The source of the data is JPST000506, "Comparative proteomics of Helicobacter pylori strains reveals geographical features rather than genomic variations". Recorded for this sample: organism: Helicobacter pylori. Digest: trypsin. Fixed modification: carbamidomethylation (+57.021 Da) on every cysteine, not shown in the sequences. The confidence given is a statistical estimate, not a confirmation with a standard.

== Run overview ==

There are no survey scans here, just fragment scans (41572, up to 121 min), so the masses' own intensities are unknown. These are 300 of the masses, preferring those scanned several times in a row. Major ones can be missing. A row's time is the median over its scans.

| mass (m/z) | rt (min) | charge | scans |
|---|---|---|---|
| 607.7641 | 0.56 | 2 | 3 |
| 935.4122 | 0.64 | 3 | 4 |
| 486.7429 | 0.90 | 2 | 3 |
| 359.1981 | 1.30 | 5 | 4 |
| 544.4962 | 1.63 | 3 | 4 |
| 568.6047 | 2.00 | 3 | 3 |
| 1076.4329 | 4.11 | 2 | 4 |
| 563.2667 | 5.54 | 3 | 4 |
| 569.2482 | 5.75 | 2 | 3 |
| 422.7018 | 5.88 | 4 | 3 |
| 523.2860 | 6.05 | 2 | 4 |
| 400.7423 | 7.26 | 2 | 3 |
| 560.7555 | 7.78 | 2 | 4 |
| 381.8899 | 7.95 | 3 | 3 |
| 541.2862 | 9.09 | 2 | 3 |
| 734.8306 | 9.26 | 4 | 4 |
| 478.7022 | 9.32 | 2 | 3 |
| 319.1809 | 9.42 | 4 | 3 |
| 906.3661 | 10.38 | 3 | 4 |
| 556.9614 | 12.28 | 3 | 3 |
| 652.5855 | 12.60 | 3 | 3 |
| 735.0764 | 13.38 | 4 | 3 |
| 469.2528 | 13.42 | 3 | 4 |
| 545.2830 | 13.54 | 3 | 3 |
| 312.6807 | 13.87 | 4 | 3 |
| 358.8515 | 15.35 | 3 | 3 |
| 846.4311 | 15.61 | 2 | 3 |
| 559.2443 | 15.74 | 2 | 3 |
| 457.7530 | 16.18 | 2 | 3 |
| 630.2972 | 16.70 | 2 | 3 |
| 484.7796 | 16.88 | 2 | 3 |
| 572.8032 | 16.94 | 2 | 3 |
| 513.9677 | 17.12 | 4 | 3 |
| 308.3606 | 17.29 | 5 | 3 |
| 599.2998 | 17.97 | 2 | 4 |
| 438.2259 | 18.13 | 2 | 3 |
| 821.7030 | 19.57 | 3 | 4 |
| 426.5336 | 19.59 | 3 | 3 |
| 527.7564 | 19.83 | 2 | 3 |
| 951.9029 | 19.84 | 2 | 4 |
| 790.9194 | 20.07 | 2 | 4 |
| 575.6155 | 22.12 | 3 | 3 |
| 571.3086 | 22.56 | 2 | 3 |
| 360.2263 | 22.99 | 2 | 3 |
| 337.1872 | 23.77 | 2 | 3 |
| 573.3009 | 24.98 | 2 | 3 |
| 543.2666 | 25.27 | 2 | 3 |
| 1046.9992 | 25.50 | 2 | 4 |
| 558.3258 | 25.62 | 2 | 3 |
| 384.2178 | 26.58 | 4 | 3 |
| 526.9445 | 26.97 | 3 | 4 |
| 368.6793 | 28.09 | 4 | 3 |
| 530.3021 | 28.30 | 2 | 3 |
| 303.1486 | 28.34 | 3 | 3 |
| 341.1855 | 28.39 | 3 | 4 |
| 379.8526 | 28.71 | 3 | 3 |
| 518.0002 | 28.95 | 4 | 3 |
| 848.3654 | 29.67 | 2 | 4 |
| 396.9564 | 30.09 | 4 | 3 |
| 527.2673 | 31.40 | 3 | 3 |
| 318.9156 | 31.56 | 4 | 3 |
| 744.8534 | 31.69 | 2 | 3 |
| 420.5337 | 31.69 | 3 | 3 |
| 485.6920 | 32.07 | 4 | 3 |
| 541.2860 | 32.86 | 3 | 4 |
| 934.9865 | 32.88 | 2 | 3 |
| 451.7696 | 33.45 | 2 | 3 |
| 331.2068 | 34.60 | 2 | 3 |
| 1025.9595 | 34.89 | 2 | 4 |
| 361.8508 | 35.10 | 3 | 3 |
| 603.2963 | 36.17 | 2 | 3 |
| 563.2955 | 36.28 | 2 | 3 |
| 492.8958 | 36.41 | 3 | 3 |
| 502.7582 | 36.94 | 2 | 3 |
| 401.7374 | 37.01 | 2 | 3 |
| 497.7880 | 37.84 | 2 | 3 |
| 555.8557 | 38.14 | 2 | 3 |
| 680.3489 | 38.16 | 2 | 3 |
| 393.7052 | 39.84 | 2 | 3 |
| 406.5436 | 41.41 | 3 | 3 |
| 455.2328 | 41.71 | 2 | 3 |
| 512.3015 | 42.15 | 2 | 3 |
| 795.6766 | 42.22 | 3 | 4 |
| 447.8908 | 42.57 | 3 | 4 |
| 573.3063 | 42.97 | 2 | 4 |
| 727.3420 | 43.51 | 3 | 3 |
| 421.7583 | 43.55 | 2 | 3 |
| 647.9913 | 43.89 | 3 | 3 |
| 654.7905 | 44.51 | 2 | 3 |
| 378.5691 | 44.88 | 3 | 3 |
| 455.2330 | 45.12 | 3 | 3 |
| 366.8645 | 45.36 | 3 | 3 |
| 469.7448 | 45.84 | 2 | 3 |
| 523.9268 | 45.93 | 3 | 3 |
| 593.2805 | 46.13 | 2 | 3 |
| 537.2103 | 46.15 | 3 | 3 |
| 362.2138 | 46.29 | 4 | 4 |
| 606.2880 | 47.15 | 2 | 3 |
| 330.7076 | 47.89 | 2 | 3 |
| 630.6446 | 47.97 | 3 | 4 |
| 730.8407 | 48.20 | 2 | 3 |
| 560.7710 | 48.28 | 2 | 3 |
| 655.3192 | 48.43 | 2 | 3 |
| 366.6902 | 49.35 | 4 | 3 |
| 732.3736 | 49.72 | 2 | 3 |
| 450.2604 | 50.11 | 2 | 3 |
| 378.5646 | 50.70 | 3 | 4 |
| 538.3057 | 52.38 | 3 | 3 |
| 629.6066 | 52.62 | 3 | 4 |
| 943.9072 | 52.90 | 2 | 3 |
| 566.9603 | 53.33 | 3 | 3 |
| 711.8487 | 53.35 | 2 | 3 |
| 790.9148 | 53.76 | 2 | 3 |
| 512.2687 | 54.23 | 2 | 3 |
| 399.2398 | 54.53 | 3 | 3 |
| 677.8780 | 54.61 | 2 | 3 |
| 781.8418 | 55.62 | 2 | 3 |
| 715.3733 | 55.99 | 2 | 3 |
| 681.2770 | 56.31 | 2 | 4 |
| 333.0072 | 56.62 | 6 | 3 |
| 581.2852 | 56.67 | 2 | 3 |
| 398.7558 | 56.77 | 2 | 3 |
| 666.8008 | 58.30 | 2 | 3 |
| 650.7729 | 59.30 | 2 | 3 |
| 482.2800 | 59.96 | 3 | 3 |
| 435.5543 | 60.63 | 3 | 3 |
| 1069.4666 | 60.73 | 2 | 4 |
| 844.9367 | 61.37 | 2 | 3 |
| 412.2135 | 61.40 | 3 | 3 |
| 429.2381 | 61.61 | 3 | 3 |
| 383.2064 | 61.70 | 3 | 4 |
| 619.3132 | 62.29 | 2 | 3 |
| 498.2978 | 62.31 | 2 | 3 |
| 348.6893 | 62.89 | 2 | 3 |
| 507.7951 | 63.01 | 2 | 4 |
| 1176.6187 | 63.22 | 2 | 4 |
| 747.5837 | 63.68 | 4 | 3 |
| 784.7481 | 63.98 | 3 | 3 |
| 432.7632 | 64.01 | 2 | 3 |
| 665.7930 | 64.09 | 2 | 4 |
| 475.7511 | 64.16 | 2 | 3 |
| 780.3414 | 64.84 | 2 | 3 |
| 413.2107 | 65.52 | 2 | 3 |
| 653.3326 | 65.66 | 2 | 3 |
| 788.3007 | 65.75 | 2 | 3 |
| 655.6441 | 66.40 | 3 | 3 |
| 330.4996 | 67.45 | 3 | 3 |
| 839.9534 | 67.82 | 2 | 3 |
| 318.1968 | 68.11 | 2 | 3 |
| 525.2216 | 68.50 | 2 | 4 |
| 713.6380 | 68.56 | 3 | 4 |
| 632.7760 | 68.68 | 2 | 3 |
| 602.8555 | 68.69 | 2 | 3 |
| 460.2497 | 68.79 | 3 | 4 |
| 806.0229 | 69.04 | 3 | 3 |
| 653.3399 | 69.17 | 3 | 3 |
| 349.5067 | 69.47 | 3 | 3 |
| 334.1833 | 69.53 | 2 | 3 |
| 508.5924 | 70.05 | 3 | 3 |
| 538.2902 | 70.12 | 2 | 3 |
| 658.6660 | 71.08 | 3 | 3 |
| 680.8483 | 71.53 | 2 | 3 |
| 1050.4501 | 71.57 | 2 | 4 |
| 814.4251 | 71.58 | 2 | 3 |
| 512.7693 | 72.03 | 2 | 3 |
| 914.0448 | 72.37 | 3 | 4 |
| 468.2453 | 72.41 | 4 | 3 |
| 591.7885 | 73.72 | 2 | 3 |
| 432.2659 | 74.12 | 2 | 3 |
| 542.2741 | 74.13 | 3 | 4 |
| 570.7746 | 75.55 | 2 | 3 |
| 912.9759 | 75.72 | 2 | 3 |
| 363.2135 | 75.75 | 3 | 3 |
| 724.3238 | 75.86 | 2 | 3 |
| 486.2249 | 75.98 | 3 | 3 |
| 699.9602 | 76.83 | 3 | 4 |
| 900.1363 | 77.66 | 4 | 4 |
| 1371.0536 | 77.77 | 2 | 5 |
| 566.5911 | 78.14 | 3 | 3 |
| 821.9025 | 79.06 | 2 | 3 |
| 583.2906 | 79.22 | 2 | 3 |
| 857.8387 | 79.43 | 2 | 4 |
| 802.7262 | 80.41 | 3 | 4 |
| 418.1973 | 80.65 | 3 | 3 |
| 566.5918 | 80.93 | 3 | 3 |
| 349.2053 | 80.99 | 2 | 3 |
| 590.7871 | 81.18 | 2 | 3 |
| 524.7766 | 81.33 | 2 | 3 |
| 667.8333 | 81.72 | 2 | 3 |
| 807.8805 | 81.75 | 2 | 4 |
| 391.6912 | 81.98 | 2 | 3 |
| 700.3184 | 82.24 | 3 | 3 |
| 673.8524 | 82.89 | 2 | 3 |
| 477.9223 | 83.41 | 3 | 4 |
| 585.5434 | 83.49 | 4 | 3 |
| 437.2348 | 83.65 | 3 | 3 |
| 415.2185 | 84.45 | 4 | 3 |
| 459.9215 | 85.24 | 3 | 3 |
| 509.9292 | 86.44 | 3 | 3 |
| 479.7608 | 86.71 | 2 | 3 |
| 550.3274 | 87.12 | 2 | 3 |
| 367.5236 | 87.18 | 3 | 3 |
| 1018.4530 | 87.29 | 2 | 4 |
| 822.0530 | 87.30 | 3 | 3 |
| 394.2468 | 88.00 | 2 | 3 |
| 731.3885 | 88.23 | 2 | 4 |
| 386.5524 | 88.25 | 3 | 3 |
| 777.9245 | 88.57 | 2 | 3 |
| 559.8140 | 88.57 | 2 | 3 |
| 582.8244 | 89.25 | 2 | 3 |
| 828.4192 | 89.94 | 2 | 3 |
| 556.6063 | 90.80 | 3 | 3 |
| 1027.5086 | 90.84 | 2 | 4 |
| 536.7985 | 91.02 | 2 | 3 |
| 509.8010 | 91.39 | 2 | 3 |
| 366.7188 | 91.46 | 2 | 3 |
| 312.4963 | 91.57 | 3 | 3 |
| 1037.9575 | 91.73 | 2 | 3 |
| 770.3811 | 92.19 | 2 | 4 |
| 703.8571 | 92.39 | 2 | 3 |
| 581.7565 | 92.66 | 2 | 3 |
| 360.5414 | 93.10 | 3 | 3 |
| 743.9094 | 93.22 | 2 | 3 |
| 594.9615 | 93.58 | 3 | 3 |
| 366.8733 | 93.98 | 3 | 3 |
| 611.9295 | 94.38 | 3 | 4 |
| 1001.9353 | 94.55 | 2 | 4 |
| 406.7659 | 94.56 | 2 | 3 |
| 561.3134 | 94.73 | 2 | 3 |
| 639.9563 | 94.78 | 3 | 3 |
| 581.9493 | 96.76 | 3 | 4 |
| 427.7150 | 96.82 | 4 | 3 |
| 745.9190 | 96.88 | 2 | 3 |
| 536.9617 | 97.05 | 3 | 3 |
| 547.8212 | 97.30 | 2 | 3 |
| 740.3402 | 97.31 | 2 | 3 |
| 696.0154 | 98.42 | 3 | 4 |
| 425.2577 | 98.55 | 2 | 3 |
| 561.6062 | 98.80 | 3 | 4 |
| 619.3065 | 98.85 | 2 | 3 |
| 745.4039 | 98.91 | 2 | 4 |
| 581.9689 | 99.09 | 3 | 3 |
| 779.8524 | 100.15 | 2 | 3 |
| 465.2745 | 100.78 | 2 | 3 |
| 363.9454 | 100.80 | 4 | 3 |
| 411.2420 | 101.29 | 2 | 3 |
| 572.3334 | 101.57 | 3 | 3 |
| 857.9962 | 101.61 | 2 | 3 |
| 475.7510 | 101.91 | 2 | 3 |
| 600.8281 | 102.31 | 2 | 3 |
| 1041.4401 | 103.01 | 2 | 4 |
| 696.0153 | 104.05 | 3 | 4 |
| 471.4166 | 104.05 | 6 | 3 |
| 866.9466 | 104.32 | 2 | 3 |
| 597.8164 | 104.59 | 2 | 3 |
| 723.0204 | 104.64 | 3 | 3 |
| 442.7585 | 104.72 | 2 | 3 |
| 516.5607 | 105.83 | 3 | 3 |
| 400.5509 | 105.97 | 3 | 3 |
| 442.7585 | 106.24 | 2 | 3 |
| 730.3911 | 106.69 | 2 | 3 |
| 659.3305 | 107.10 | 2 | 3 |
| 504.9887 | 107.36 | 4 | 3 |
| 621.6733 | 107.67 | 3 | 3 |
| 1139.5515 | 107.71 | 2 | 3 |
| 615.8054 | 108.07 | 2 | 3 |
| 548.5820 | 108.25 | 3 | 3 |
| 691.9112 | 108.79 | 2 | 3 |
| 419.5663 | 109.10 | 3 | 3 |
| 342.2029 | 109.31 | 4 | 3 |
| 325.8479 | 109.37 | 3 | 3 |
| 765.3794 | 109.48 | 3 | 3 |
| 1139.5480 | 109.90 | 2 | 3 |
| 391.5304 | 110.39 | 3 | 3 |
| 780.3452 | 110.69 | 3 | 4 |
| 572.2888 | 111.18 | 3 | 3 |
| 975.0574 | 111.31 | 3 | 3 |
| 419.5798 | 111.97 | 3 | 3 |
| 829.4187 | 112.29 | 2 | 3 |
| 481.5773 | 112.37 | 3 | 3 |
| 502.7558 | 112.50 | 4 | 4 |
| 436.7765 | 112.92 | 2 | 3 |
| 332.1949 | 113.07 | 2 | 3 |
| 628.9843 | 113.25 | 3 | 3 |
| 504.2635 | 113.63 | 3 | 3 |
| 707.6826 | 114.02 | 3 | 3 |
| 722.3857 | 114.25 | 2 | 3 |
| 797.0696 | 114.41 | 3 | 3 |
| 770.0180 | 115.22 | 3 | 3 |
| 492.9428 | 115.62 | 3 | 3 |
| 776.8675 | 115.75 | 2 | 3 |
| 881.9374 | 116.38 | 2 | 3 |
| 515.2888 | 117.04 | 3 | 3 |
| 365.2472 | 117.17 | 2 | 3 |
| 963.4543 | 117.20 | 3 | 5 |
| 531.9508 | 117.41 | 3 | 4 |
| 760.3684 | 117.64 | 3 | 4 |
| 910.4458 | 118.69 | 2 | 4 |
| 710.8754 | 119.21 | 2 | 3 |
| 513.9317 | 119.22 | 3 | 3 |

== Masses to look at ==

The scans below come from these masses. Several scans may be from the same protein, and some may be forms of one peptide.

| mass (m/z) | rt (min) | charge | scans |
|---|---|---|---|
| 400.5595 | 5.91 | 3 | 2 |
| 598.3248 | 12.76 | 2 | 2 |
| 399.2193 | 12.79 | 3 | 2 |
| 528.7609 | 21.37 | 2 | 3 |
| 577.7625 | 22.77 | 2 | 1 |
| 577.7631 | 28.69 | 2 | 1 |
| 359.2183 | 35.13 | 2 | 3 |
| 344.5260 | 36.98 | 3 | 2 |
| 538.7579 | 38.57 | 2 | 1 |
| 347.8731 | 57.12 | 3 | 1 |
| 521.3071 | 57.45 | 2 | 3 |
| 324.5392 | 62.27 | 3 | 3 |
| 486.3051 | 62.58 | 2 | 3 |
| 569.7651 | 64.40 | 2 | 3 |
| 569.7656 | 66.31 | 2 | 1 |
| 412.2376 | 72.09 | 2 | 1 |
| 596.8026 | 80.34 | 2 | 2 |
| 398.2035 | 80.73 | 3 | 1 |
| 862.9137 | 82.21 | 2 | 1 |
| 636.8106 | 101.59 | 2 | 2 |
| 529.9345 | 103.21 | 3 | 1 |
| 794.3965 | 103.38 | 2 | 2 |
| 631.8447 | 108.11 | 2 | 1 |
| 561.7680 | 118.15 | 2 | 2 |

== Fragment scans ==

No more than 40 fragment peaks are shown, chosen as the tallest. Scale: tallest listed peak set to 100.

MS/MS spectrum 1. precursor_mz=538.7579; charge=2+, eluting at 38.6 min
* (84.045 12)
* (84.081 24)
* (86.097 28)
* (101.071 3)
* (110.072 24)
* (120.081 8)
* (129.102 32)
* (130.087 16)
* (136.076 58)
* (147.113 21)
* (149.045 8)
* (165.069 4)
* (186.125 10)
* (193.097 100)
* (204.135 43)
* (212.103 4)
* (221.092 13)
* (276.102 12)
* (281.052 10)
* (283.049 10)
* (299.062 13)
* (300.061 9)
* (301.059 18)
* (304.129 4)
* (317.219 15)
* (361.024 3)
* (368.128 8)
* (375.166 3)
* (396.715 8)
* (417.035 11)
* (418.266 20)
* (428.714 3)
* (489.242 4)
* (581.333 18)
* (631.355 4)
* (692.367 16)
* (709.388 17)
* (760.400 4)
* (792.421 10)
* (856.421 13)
Assigned peaks: 84.045 imm(Q-NH3), 84.081 imm(K-NH3), 86.097 imm(L/I), 101.071 imm(Q), 129.102 y1-H2O, 130.087 y1-NH3, 136.076 imm(Y), 147.113 y1, 186.125 y2-H2O, 193.097 a2, 204.135 y2, 221.092 b2, 276.102 internal-M(ox)Q, 304.129 b3-CH4SO, 317.219 y3, 368.128 b3, 396.715 y7-CH4SO 2+, 418.266 y4, 428.714 y7 2+, 581.333 y5, 692.367 y6-NH3, 709.388 y6, 792.421 y7-CH4SO, 856.421 y7
Best candidate: GYM(ox)QYTIGK
Confidence: 99%
Source protein: tRNA-specific 2-thiouridylase MnmA (mnmA, Q9ZJQ0)

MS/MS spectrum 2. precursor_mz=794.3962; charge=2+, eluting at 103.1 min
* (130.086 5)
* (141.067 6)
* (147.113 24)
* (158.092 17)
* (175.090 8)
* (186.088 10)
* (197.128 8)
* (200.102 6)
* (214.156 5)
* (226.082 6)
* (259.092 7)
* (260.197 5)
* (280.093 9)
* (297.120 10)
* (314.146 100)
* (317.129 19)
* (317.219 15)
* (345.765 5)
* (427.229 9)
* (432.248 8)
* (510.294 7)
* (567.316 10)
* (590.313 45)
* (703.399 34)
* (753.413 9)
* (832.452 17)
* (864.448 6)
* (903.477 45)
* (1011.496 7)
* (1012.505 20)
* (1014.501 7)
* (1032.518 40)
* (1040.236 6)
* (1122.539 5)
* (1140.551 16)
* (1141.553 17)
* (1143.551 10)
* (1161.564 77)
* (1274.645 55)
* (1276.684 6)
Assigned peaks: 130.086 y1-NH3, 147.113 y1, 158.092 a2, 186.088 b2, 200.102 internal-AQ, 259.092 internal-EE, 260.197 y2, 297.120 b3-NH3, 314.146 b3, 317.219 y3, 427.229 b4, 432.248 y4, 590.313 y6, 703.399 y7, 832.452 y8, 903.477 y9, 1014.501 y10-H2O, 1032.518 y10, 1143.551 y11-H2O, 1161.564 y11, 1274.645 y12
Best candidate: NAQIEEAELGTDGIK
Confidence: 99%
Source protein: Antibiotic ABC transporter permease (AA973_06895, A0A1A9HA34)
Another precursor seems to contribute: MANEEEESVGSYIK (2+, m/z 793.36): 317.129 b3, 510.294 y4, 567.316 y5, 753.413 y7, 1011.496 y9

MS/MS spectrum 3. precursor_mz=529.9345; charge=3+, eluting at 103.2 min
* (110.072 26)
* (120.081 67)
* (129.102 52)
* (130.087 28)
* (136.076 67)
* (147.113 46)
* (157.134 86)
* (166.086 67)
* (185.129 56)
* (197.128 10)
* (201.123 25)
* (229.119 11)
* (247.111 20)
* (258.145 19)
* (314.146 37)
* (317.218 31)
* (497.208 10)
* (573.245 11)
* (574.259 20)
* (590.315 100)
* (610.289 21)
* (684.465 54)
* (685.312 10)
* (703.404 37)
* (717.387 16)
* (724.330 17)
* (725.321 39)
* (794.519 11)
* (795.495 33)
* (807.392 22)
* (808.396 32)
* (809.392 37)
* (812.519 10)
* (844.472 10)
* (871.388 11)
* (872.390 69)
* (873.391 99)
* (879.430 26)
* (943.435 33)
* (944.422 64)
Same neutral mass as scan 2, at another charge and at about the same time. Recurring here: that scan's b3, y1, y3, y6 and y7.
Assigned peaks: 129.102 y1-H2O, 130.087 y1-NH3, 147.113 y1, 258.145 y5-H2O 2+, 314.146 b3, 317.218 y3, 590.315 y6, 685.312 b6, 703.404 y7
Best candidate: NAQIEEAELGTDGIK
Confidence: 90%
Source protein: Antibiotic ABC transporter permease (AA973_06895, A0A1A9HA34)

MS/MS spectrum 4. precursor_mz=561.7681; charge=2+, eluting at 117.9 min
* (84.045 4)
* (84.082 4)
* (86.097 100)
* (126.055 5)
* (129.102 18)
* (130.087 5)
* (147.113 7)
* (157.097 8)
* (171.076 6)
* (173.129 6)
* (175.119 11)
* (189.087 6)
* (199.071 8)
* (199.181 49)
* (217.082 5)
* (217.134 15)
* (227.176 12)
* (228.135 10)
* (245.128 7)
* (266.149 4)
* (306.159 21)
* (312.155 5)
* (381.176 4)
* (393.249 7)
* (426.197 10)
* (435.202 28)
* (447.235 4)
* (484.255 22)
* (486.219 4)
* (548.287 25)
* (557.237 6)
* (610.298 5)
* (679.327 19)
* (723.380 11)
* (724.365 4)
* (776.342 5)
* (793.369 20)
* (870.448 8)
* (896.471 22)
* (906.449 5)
Assigned peaks: 84.045 imm(E-H2O), 86.097 imm(L/I), 175.119 y1, 189.087 a2, 199.071 b2-H2O, 217.082 b2, 228.135 internal-LN, 306.159 y2, 312.155 b3-H2O, 426.197 b4-H2O, 435.202 y3, 548.287 y4, 557.237 b5-H2O, 679.327 y5, 776.342 y6-NH3, 793.369 y6, 906.449 y7
Best candidate: ESLNMIEMR
Confidence: 99%
Source protein: Polyribonucleotide nucleotidyltransferase (pnp, A0ABD7CDW2)
Another precursor seems to contribute: GVPFLYHYK (2+, m/z 562.30): 147.113 y1, 157.097 b2, 447.235 y3, 610.298 y4, 723.380 y5, 870.448 y6

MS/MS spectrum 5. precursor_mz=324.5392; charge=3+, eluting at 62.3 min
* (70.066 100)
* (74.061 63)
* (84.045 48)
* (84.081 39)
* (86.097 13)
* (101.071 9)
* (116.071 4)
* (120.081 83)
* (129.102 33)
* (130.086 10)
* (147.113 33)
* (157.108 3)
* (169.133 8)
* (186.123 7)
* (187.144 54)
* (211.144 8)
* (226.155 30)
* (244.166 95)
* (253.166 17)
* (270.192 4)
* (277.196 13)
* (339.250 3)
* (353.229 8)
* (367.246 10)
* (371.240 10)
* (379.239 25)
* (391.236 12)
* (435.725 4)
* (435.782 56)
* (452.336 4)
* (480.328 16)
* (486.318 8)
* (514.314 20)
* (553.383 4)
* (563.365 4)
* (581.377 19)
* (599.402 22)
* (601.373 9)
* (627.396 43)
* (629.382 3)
Assigned peaks: 70.066 imm(P), 74.061 y1 2+, 84.081 imm(K-NH3), 86.097 imm(L/I), 120.081 imm(F), 129.102 y1-H2O, 130.086 y1-NH3, 147.113 y1, 186.123 b3 2+, 187.144 a2, 211.144 internal-PL, 226.155 y2-H2O, 244.166 y2, 270.192 internal-LR, 353.229 b3-H2O, 367.246 internal-LRP, 371.240 b3, 379.239 y6 2+, 391.236 y3, 435.782 y7 2+, 480.328 internal-LRPL, 514.314 internal-RPLF, 553.383 a5, 563.365 b5-H2O, 581.377 b5, 601.373 y5
Best candidate: TLRPLFPK
Confidence: 99%
Source protein: Polyribonucleotide nucleotidyltransferase (pnp, A0ABD7CDW2)

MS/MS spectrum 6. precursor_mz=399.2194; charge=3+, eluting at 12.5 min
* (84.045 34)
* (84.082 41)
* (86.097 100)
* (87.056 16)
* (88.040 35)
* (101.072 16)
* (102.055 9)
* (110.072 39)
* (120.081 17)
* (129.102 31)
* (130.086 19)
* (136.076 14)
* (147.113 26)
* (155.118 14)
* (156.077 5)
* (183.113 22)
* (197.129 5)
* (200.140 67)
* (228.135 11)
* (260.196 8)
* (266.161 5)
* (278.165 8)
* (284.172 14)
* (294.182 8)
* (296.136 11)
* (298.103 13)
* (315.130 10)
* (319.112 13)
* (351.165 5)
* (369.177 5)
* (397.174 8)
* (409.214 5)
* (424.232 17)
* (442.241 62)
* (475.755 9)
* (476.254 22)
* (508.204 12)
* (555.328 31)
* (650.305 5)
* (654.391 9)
Assigned peaks: 84.045 imm(E-H2O), 84.082 imm(K-NH3), 86.097 imm(L/I), 87.056 a1, 101.072 imm(Q), 102.055 imm(E), 110.072 imm(H), 129.102 y1-H2O, 130.086 y1-NH3, 147.113 y1, 200.140 a2, 228.135 b2, 266.161 y2-H2O, 278.165 y5 2+, 284.172 y2, 296.136 internal-GTH, 315.130 internal-QGE, 424.232 y4-H2O, 442.241 y4, 475.755 y9-H2O 2+, 476.254 y9-NH3 2+, 555.328 y5, 654.391 y6
Best candidate: NLQGEVIGTHK
Confidence: 99%
Source protein: tRNA-specific 2-thiouridylase MnmA (mnmA, Q9ZJQ0)

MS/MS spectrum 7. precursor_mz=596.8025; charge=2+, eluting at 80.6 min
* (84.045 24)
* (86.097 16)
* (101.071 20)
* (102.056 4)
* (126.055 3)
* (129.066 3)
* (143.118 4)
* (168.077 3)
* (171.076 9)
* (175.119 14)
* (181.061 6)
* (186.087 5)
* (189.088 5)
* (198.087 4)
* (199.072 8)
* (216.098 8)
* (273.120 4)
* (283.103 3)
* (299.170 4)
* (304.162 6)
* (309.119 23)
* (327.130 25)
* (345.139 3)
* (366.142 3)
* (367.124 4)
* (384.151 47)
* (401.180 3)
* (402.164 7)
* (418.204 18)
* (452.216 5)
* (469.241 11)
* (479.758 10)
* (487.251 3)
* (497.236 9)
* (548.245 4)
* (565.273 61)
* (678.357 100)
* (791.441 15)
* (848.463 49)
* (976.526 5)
Assigned peaks: 84.045 imm(E-H2O), 86.097 imm(L/I), 101.071 imm(Q), 102.056 a1, 175.119 y1, 186.087 internal-QG, 189.088 a2, 198.087 internal-SQ-H2O, 199.072 b2-H2O, 216.098 internal-SQ, 273.120 internal-SQG, 299.170 internal-QGI, 304.162 y2, 327.130 b3-H2O, 345.139 b3, 384.151 b4-H2O, 401.180 y3-NH3, 402.164 b4, 418.204 y3, 479.758 y8-H2O 2+, 497.236 b5-H2O, 548.245 y4-NH3, 565.273 y4, 678.357 y5, 791.441 y6, 848.463 y7, 976.526 y8
Best candidate: ESQGIIFNER
Confidence: 99%
Source protein: Polyribonucleotide nucleotidyltransferase (pnp, A0ABD7CDW2)

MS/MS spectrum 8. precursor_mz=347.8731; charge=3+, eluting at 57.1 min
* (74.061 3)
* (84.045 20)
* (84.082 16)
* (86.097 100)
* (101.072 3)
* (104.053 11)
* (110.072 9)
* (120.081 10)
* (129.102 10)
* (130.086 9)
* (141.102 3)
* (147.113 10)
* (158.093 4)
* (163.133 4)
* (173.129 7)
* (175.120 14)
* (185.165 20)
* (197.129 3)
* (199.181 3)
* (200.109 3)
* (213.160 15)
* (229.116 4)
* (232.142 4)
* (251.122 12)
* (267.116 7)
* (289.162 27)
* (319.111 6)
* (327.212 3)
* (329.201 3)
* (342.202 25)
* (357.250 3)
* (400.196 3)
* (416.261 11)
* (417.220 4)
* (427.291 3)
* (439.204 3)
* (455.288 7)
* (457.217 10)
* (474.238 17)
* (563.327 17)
Assigned peaks: 84.045 imm(E-H2O), 86.097 imm(L/I), 101.072 imm(Q), 158.093 y1-NH3, 175.120 y1, 185.165 a2, 213.160 b2, 229.116 internal-VE, 232.142 y2, 289.162 y3, 342.202 b3, 400.196 y4-NH3, 417.220 y4, 427.291 a4, 455.288 b4, 457.217 y5-NH3, 474.238 y5
Best candidate: IVEIIGQGGR
Confidence: 99%
Source protein: Polyribonucleotide nucleotidyltransferase (pnp, A0ABD7CDW2)

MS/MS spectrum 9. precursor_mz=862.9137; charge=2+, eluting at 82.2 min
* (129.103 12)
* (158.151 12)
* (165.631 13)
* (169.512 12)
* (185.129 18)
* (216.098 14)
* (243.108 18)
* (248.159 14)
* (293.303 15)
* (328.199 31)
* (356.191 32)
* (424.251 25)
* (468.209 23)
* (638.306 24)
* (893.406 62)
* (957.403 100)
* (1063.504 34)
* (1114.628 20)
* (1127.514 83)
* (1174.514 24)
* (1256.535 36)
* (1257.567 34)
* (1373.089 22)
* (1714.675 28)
Assigned peaks: 129.103 y1-H2O, 185.129 b2, 243.108 internal-AGN, 248.159 y2, 328.199 a4, 356.191 b4, 638.306 b7-NH3, 893.406 y8-CH4SO, 957.403 y8, 1063.504 y10-CH4SO, 1127.514 y10, 1256.535 y11
Best candidate: IAGNLEGITAM(ox)QM(ox)DTK
Confidence: 90%
Source protein: Polyribonucleotide nucleotidyltransferase (pnp, A0ABD7CDW2)

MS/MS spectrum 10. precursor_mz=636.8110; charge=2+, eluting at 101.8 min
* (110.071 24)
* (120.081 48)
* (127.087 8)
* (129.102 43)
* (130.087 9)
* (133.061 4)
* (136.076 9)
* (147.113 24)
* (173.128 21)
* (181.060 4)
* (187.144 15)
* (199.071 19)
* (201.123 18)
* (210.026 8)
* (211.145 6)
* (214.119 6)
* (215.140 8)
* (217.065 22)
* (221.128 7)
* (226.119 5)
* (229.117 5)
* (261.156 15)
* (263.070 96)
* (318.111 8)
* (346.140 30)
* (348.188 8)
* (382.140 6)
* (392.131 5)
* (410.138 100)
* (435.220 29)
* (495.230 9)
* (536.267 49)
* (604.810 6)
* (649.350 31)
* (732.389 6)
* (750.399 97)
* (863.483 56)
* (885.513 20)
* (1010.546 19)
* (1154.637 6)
Assigned peaks: 120.081 imm(F), 129.102 y1-H2O, 130.087 y1-NH3, 147.113 y1, 187.144 internal-IT-CO, 199.071 b2-CH4SO, 215.140 internal-IT, 261.156 y2, 263.070 b2, 346.140 b3-CH4SO, 348.188 y3, 382.140 a3, 392.131 b3-H2O, 410.138 b3, 435.220 y4, 536.267 y5, 604.810 parent-CH4SO 2+, 649.350 y6, 732.389 y7-H2O, 750.399 y7, 863.483 y8, 1010.546 y9
Best candidate: M(ox)DFITITSSNK
Confidence: 99%
Source protein: Polyribonucleotide nucleotidyltransferase (pnp, A0ABD7CDW2)

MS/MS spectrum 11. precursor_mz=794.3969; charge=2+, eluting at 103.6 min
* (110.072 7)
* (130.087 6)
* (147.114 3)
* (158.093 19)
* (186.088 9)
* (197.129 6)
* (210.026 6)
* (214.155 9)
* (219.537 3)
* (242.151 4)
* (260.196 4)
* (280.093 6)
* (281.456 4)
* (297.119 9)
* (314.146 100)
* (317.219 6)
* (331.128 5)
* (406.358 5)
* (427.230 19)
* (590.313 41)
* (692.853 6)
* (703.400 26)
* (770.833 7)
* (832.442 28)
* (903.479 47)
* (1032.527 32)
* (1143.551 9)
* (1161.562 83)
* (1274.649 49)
The same precursor as scan 2. Recurring here: that scan's y3, y6, y7, y8, y9, y10, y11 and y12.
Assigned peaks: 130.087 y1-NH3, 147.114 y1, 158.093 a2, 186.088 b2, 214.155 internal-QI-CO, 242.151 internal-QI, 260.196 y2, 297.119 b3-NH3, 314.146 b3, 317.219 y3, 427.230 b4, 590.313 y6, 692.853 y13-H2O 2+, 703.400 y7, 832.442 y8, 903.479 y9, 1032.527 y10, 1143.551 y11-H2O, 1161.562 y11, 1274.649 y12
Best candidate: NAQIEEAELGTDGIK
Confidence: 99%
Source protein: Antibiotic ABC transporter permease (AA973_06895, A0A1A9HA34)

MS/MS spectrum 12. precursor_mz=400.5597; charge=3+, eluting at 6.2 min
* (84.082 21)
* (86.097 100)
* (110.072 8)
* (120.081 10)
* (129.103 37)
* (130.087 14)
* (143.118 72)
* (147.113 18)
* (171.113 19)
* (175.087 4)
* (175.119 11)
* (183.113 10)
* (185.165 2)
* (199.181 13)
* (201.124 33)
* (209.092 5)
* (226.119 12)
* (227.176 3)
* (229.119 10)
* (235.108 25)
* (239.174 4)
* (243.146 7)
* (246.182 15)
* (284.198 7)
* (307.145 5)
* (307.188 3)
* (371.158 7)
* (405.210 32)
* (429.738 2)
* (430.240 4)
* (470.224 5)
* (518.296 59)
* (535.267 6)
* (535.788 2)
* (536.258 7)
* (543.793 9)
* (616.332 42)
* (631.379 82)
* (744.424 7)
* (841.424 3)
Assigned peaks: 84.082 imm(K-NH3), 86.097 imm(L/I), 129.103 y1-H2O, 130.087 y1-NH3, 147.113 y1, 201.124 a2, 229.119 b2, 246.182 y2, 371.158 internal-PSGE, 429.738 y8 2+, 470.224 internal-PSGEV, 543.793 y10 2+, 616.332 y6, 744.424 y7
Best candidate: IDLNKPSGEVK
Confidence: 99%
Source protein: Polyribonucleotide nucleotidyltransferase (pnp, A0ABD7CDW2)
Another precursor seems to contribute: AVILTER (2+, m/z 401.25): 171.113 b2, 175.119 y1, 284.198 b3, 405.210 y3, 518.296 y4, 631.379 y5

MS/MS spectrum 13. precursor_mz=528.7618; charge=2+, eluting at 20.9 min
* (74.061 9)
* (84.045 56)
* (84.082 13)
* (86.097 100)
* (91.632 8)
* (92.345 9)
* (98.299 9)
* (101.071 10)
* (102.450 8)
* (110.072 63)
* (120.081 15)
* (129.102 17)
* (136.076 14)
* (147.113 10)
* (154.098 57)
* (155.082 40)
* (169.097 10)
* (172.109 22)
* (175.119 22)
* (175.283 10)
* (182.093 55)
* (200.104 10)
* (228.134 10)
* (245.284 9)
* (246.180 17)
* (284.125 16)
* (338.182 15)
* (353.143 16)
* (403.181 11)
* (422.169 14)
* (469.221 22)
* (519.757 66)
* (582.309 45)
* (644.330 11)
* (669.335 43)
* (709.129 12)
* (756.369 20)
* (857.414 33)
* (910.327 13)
Assigned peaks: 74.061 imm(T), 84.045 imm(Q-NH3), 86.097 imm(L/I), 101.071 a1, 136.076 imm(Y), 172.109 a2, 175.119 y1, 182.093 b2-H2O, 200.104 b2, 284.125 b3-NH3, 338.182 y2, 469.221 y3, 519.757 parent-H2O 2+, 582.309 y4, 669.335 y5, 756.369 y6, 857.414 y7
Best candidate: QATSSLMYR
Confidence: 99%
Source protein: Polyribonucleotide nucleotidyltransferase (pnp, A0ABD7CDW2)

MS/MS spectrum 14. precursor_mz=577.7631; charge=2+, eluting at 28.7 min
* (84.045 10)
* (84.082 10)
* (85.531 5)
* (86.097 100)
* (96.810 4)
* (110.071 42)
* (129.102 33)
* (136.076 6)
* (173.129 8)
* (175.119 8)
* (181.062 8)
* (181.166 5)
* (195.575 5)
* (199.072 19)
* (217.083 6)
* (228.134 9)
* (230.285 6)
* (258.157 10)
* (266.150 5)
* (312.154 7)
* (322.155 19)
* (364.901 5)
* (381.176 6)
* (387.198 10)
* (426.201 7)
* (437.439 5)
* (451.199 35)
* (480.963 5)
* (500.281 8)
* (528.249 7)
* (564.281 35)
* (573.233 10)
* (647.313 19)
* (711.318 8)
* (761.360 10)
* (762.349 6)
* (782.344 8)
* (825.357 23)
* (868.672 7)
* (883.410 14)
Relative to scan 4, this peptide measures about 31.99 Da heavier. Shared peaks include scan 4's b2 and y1. Moved by the same mass: scan 4's y5 to 711.318, y6 to 825.357.
Assigned peaks: 84.045 imm(E-H2O), 86.097 imm(L/I), 175.119 y1, 199.072 b2-H2O, 217.083 b2, 228.134 internal-LN, 258.157 y2-CH4SO, 312.154 b3-H2O, 322.155 y2, 387.198 y3-CH4SO, 426.201 b4-H2O, 451.199 y3, 500.281 y4-CH4SO, 564.281 y4, 573.233 b5-H2O, 711.318 y5, 761.360 y6-CH4SO, 825.357 y6
Best candidate: ESLNM(ox)IEM(ox)R
Confidence: 99%
Source protein: Polyribonucleotide nucleotidyltransferase (pnp, A0ABD7CDW2)

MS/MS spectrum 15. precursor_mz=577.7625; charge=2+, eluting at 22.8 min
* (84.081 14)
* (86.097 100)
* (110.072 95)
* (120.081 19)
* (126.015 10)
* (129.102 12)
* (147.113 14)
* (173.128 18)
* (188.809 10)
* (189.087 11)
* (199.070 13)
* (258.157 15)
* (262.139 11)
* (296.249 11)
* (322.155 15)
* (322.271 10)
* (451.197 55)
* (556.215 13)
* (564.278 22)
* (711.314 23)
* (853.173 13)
The same precursor as scan 14, but 6 min earlier. Shared peaks include scan 14's y2, y3, y4 and y5.
Assigned peaks: 86.097 imm(L/I), 189.087 a2, 199.070 b2-H2O, 258.157 y2-CH4SO, 322.155 y2, 451.197 y3, 564.278 y4, 711.314 y5
Best candidate: ESLNM(ox)IEM(ox)R
Confidence: 99%
Source protein: Polyribonucleotide nucleotidyltransferase (pnp, A0ABD7CDW2)

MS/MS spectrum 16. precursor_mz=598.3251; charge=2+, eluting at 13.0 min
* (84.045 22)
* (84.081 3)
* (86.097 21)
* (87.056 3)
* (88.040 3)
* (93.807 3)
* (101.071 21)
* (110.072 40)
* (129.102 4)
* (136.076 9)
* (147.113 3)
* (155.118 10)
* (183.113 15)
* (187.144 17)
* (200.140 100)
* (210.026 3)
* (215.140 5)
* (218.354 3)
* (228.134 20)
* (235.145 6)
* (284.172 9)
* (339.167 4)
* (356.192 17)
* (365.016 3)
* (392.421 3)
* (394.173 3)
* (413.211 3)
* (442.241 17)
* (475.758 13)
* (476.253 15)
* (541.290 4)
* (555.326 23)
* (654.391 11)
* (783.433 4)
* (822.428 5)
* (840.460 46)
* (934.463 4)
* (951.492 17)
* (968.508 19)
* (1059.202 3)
Same neutral mass as scan 6, at another charge and at about the same time. Shared peaks include that scan's b2, y1, y2, y4, y5 and y6.
Assigned peaks: 84.045 imm(E-H2O), 84.081 imm(K-NH3), 86.097 imm(L/I), 87.056 a1, 101.071 imm(Q), 110.072 imm(H), 129.102 y1-H2O, 147.113 y1, 200.140 a2, 228.134 b2, 284.172 y2, 339.167 b3-NH3, 356.192 b3, 413.211 b4, 442.241 y4, 475.758 y9-H2O 2+, 476.253 y9-NH3 2+, 555.326 y5, 654.391 y6, 783.433 y7, 840.460 y8, 951.492 y9-NH3, 968.508 y9
Best candidate: NLQGEVIGTHK
Confidence: 99%
Source protein: tRNA-specific 2-thiouridylase MnmA (mnmA, Q9ZJQ0)

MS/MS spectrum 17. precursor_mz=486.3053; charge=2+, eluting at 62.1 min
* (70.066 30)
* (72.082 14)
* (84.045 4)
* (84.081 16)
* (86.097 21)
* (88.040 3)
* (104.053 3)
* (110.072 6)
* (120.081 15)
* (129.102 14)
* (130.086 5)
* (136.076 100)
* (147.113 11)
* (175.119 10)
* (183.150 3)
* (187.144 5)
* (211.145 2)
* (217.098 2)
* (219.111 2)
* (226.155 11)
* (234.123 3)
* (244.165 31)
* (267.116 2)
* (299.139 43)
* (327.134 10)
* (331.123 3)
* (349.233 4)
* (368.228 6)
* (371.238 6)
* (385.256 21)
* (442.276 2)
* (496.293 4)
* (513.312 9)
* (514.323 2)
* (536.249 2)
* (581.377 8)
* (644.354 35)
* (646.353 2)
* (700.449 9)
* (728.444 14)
The same neutral mass as scan 5, at another charge and at about the same time. The peaks in common include that scan's b3, b5, y1 and y2.
Assigned peaks: 70.066 imm(P), 84.081 imm(K-NH3), 86.097 imm(L/I), 120.081 imm(F), 129.102 y1-H2O, 130.086 y1-NH3, 147.113 y1, 187.144 a2, 226.155 y2-H2O, 244.165 y2, 371.238 b3, 581.377 b5, 700.449 a6, 728.444 b6
Best candidate: TLRPLFPK
Confidence: 98%
Source protein: Polyribonucleotide nucleotidyltransferase (pnp, A0ABD7CDW2)

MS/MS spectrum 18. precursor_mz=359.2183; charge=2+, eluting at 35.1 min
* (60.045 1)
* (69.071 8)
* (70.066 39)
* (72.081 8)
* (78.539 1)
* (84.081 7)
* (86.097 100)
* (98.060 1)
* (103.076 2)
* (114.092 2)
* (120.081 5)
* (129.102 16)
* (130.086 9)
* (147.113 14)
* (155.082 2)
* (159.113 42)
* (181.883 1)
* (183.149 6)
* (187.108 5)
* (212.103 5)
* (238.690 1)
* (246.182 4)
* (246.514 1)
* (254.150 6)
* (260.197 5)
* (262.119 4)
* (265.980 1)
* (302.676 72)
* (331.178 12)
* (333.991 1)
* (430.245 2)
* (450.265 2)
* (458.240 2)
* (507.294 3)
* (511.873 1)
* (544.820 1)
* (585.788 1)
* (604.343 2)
Assigned peaks: 70.066 imm(P), 72.081 imm(V), 84.081 imm(K-NH3), 86.097 imm(L/I), 120.081 imm(F), 129.102 y1-H2O, 130.086 y1-NH3, 147.113 y1, 155.082 internal-PG, 183.149 a2, 212.103 internal-PGG, 246.182 y2, 254.150 y5 2+, 262.119 internal-GGF, 302.676 y6 2+, 450.265 y4, 458.240 internal-PGGFV, 507.294 y5, 604.343 y6
Best candidate: IPGGFVK
Confidence: 98%
Source protein: Polyribonucleotide nucleotidyltransferase (pnp, A0ABD7CDW2)

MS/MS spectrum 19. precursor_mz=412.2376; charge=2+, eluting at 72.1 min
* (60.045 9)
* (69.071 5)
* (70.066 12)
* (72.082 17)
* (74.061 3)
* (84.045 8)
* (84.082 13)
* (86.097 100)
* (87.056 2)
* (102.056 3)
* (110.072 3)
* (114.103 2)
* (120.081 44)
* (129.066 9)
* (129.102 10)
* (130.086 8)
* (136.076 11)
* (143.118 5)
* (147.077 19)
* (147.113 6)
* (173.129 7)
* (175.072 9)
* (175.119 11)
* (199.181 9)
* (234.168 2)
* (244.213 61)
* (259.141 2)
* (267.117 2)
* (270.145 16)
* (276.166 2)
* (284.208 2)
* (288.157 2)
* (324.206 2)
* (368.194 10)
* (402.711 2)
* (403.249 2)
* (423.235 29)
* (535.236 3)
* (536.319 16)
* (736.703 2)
Assigned peaks: 60.045 a1, 74.061 imm(T), 86.097 imm(L/I), 120.081 imm(F), 147.077 a2, 175.072 b2, 175.119 y1, 259.141 y2-NH3, 270.145 b3-H2O, 276.166 y2, 288.157 b3, 423.235 y3, 536.319 y4
Best candidate: SSILFTR
Confidence: 98%
Source protein: Polyribonucleotide nucleotidyltransferase (pnp, A0ABD7CDW2)

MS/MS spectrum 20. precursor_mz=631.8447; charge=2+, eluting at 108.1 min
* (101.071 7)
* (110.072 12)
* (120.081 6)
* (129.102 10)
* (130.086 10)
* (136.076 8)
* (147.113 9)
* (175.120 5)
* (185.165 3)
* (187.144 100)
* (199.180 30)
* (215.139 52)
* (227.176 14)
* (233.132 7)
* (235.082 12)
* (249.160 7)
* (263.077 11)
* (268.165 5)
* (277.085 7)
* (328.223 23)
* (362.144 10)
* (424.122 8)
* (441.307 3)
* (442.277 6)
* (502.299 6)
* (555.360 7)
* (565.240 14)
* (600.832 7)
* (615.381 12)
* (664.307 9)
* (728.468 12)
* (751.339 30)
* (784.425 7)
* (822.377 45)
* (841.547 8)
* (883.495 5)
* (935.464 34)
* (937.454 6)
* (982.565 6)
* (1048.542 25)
Assigned peaks: 175.120 y1, 187.144 a2, 199.180 internal-II-CO, 215.139 b2, 227.176 internal-II, 328.223 b3, 441.307 b4, 565.240 y4, 664.307 y5, 751.339 y6, 822.377 y7, 935.464 y8, 1048.542 y9
Best candidate: TIILASVCTER
Confidence: 50%
Alternatives: TLILASVCTER - 50%
Source protein: a variant or close relative of Polyribonucleotide nucleotidyltransferase (pnp, A0ABD7CDW2)
Another precursor seems to contribute: M(ox)EM(ox)IILNQIK (2+, m/z 632.84): 147.113 y1, 277.085 b2, 424.122 b3, 502.299 y4, 615.381 y5, 728.468 y6, 841.547 y7

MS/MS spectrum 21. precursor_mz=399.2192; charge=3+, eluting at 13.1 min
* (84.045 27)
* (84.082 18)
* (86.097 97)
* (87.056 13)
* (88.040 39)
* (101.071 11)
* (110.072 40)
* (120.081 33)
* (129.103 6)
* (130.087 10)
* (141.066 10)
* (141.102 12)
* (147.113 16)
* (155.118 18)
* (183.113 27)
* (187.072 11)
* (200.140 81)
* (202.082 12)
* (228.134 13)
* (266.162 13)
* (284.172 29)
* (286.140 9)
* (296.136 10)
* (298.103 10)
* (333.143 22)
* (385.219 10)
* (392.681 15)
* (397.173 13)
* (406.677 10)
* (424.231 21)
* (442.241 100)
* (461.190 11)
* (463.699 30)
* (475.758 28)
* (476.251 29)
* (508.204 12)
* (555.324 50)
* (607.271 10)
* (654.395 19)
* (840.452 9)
Same neutral mass as scan 16, in a different charge state and at about the same time. Shared peaks include that scan's b2, y1, y2, y4, y5, y6 and y8.
Assigned peaks: 84.045 imm(E-H2O), 84.082 imm(K-NH3), 86.097 imm(L/I), 87.056 a1, 101.071 imm(Q), 110.072 imm(H), 129.103 y1-H2O, 130.087 y1-NH3, 147.113 y1, 187.072 internal-GE, 200.140 a2, 228.134 b2, 266.162 y2-H2O, 284.172 y2, 286.140 internal-GEV, 296.136 internal-GTH, 385.219 y3, 424.231 y4-H2O, 442.241 y4, 475.758 y9-H2O 2+, 476.251 y9-NH3 2+, 555.324 y5, 654.395 y6, 840.452 y8
Best candidate: NLQGEVIGTHK
Confidence: 99%
Source protein: tRNA-specific 2-thiouridylase MnmA (mnmA, Q9ZJQ0)

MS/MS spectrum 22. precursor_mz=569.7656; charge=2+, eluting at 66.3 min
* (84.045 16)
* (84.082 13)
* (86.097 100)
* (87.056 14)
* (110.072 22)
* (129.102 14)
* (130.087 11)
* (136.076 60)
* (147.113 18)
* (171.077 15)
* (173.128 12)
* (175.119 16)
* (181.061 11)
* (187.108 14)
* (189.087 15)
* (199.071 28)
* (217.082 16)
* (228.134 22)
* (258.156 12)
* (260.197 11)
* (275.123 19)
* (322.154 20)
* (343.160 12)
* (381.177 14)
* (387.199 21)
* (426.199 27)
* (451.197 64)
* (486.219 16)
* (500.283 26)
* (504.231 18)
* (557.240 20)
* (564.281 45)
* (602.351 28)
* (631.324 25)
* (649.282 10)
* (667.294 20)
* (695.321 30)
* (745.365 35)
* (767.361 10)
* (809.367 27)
Compared with scan 15, this peptide measures about 15.99 Da lighter. Recurring here: that scan's y2, y3 and y4. Moved by the same mass: scan 15's y5 to 695.321.
Assigned peaks: 84.045 imm(E-H2O), 86.097 imm(L/I), 87.056 imm(N), 175.119 y1, 189.087 a2, 199.071 b2-H2O, 217.082 b2, 228.134 internal-LN, 258.156 y2-CH4SO, 322.154 y2, 387.199 y3-CH4SO, 426.199 b4-H2O, 451.197 y3, 500.283 y4-CH4SO, 557.240 b5-H2O, 564.281 y4, 631.324 y5-CH4SO, 695.321 y5, 745.365 y6-CH4SO, 809.367 y6
Best candidate: ESLNMIEM(ox)R
Confidence: 99%
Source protein: Polyribonucleotide nucleotidyltransferase (pnp, A0ABD7CDW2)

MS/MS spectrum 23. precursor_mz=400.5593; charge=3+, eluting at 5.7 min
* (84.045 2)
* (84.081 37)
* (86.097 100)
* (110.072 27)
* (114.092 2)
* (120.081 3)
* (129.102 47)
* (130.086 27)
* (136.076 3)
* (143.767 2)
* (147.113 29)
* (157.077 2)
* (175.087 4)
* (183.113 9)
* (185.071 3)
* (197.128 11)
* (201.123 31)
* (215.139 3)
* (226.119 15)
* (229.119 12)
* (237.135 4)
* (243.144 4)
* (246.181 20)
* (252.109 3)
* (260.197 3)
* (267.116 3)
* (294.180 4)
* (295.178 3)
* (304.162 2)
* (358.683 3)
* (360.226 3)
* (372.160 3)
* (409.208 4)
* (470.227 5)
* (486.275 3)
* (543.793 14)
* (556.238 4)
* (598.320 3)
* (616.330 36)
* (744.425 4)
Same precursor as scan 12. Shared peaks include that scan's b2, y1, y2, y6, y7 and y10 2+.
Assigned peaks: 84.045 imm(E-H2O), 84.081 imm(K-NH3), 86.097 imm(L/I), 129.102 y1-H2O, 130.086 y1-NH3, 147.113 y1, 201.123 a2, 229.119 b2, 243.144 internal-NK, 246.181 y2, 470.227 internal-PSGEV, 486.275 y9 2+, 543.793 y10 2+, 598.320 y6-H2O, 616.330 y6, 744.425 y7
Best candidate: IDLNKPSGEVK
Confidence: 99%
Source protein: Polyribonucleotide nucleotidyltransferase (pnp, A0ABD7CDW2)

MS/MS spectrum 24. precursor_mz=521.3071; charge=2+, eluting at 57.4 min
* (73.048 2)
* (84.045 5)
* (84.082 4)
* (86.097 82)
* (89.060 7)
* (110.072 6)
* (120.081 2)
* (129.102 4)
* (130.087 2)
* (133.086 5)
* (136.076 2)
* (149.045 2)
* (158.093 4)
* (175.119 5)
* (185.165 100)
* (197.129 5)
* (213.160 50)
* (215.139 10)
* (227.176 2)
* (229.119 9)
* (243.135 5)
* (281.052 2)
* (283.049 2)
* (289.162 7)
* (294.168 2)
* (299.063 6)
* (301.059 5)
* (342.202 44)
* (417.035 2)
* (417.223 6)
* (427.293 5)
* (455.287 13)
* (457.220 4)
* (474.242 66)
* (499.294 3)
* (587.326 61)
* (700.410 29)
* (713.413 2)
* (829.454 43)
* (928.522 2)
Same neutral mass as scan 8, at another charge and at about the same time. Shared peaks include that scan's b2, b3, b4, y1, y3, y4 and y5.
Assigned peaks: 84.045 imm(E-H2O), 86.097 imm(L/I), 158.093 y1-NH3, 175.119 y1, 185.165 a2, 213.160 b2, 215.139 internal-EI-CO, 227.176 internal-II, 229.119 internal-VE, 243.135 internal-EI, 289.162 y3, 294.168 y6 2+, 342.202 b3, 417.223 y4, 427.293 a4, 455.287 b4, 457.220 y5-NH3, 474.242 y5, 587.326 y6, 700.410 y7, 829.454 y8, 928.522 y9
Best candidate: IVEIIGQGGR
Confidence: 99%
Source protein: Polyribonucleotide nucleotidyltransferase (pnp, A0ABD7CDW2)

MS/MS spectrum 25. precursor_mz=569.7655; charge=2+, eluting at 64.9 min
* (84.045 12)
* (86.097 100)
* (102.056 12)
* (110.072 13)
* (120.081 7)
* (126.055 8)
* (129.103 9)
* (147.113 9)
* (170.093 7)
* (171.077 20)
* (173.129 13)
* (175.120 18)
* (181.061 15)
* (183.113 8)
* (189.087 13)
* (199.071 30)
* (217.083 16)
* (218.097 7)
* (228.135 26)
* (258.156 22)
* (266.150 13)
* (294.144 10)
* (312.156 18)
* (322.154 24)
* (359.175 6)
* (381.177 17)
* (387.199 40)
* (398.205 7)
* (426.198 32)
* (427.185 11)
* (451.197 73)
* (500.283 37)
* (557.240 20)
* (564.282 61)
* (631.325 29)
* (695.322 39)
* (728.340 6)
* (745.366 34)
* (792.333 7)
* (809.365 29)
Same precursor as scan 22. The peaks in common include that scan's b2, y1, y2, y3, y4, y5 and y6.
Assigned peaks: 84.045 imm(E-H2O), 86.097 imm(L/I), 102.056 a1, 175.120 y1, 189.087 a2, 199.071 b2-H2O, 217.083 b2, 228.135 internal-LN, 258.156 y2-CH4SO, 312.156 b3-H2O, 322.154 y2, 359.175 internal-LNM, 387.199 y3-CH4SO, 426.198 b4-H2O, 427.185 b4-NH3, 451.197 y3, 500.283 y4-CH4SO, 557.240 b5-H2O, 564.282 y4, 631.325 y5-CH4SO, 695.322 y5, 745.366 y6-CH4SO, 792.333 y6-NH3, 809.365 y6
Best candidate: ESLNMIEM(ox)R
Confidence: 99%
Source protein: Polyribonucleotide nucleotidyltransferase (pnp, A0ABD7CDW2)

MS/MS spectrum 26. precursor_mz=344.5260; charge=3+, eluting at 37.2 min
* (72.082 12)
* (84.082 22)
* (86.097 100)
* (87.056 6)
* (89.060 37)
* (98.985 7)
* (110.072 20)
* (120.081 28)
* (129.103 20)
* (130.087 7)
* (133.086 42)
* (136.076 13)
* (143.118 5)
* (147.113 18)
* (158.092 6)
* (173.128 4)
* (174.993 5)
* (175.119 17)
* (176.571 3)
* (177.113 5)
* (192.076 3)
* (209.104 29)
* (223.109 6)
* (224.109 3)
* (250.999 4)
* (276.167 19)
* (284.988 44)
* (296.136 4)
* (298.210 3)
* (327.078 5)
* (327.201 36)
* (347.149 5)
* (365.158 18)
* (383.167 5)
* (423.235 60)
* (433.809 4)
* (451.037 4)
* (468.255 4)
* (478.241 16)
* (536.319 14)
Relative to scan 19, this peptide measures about 208.10 Da heavier. Recurring here: scan 19's y1, y2, y3 and y4. Moved by the same mass: scan 19's b2 to 383.167 (b4 here).
Assigned peaks: 86.097 imm(L/I), 110.072 imm(H), 120.081 imm(F), 158.092 y1-NH3, 175.119 y1, 209.104 b2, 276.167 y2, 296.136 b3, 365.158 b4-H2O, 383.167 b4, 423.235 y3, 478.241 b5-H2O, 536.319 y4
Best candidate: AHSSILFTR
Confidence: 99%
Source protein: Polyribonucleotide nucleotidyltransferase (pnp, A0ABD7CDW2)

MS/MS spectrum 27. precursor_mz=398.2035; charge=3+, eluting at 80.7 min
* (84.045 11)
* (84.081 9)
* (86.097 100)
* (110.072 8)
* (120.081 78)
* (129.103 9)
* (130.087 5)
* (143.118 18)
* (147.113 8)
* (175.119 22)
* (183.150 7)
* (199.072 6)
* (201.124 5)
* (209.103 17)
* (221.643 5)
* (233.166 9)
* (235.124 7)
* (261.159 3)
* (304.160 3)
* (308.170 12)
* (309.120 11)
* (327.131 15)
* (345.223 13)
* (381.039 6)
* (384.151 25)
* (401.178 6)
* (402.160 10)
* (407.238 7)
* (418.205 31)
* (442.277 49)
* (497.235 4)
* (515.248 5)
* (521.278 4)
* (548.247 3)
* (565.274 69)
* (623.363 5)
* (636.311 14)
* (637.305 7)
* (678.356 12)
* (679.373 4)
The same neutral mass as scan 7, at another charge and at about the same time. Recurring here: scan 7's b4, y1, y2, y3, y4 and y5.
Assigned peaks: 84.045 imm(E-H2O), 86.097 imm(L/I), 120.081 imm(F), 175.119 y1, 199.072 b2-H2O, 233.166 internal-IF-CO, 261.159 internal-IF, 304.160 y2, 327.131 b3-H2O, 384.151 b4-H2O, 401.178 y3-NH3, 402.160 b4, 418.205 y3, 497.235 b5-H2O, 515.248 b5, 548.247 y4-NH3, 565.274 y4, 678.356 y5
Best candidate: ESQGIIFNER
Confidence: 99%
Source protein: Polyribonucleotide nucleotidyltransferase (pnp, A0ABD7CDW2)
Another precursor seems to contribute: HAVVNDLPLGR (3+, m/z 397.56): 209.103 b2, 308.170 b3, 345.223 y3, 407.238 b4, 442.277 y4, 636.311 b6

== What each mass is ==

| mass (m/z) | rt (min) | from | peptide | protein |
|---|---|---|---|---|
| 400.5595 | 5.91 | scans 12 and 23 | IDLNKPSGEVK | pnp |
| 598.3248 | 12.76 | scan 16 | NLQGEVIGTHK | mnmA |
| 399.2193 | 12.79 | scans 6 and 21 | NLQGEVIGTHK | mnmA |
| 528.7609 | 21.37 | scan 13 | QATSSLMYR | pnp |
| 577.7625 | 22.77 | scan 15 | ESLNM(ox)IEM(ox)R | pnp |
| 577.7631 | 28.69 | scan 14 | ESLNM(ox)IEM(ox)R | pnp |
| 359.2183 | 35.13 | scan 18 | IPGGFVK | pnp |
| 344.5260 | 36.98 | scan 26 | AHSSILFTR | pnp |
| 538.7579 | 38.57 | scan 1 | GYM(ox)QYTIGK | mnmA |
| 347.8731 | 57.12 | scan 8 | IVEIIGQGGR | pnp |
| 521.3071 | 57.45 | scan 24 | IVEIIGQGGR | pnp |
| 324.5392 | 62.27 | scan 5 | TLRPLFPK | pnp |
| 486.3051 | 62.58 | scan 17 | TLRPLFPK | pnp |
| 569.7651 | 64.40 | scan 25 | ESLNMIEM(ox)R | pnp |
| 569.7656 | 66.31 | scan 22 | ESLNMIEM(ox)R | pnp |
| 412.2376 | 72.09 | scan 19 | SSILFTR | pnp |
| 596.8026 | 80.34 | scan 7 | ESQGIIFNER | pnp |
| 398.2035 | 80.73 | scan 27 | ESQGIIFNER | pnp |
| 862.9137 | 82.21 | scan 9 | IAGNLEGITAM(ox)QM(ox)DTK | pnp |
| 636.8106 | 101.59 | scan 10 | M(ox)DFITITSSNK | pnp |
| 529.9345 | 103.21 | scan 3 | NAQIEEAELGTDGIK | Antibiotic ABC transporter permease (A0A1A9HA34) |
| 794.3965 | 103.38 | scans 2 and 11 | NAQIEEAELGTDGIK | Antibiotic ABC transporter permease (A0A1A9HA34) |
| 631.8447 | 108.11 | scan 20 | TIILASVCTER (I or L uncertain) | a variant or close relative of pnp |
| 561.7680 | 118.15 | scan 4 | ESLNMIEMR | pnp |

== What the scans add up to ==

- Scans 1, 6, 16 and 21: 2 peptides of tRNA-specific 2-thiouridylase MnmA (mnmA, Q9ZJQ0). These scans cover residues 215-234 of its 342 residues.
- Scans 4, 5, 7, 8, 9, 10, 12, 13, 14, 15, 17, 18, 19, 20, 22, 23, 24, 25, 26 and 27: 12 peptides of Polyribonucleotide nucleotidyltransferase (pnp, A0ABD7CDW2) or of its close relatives.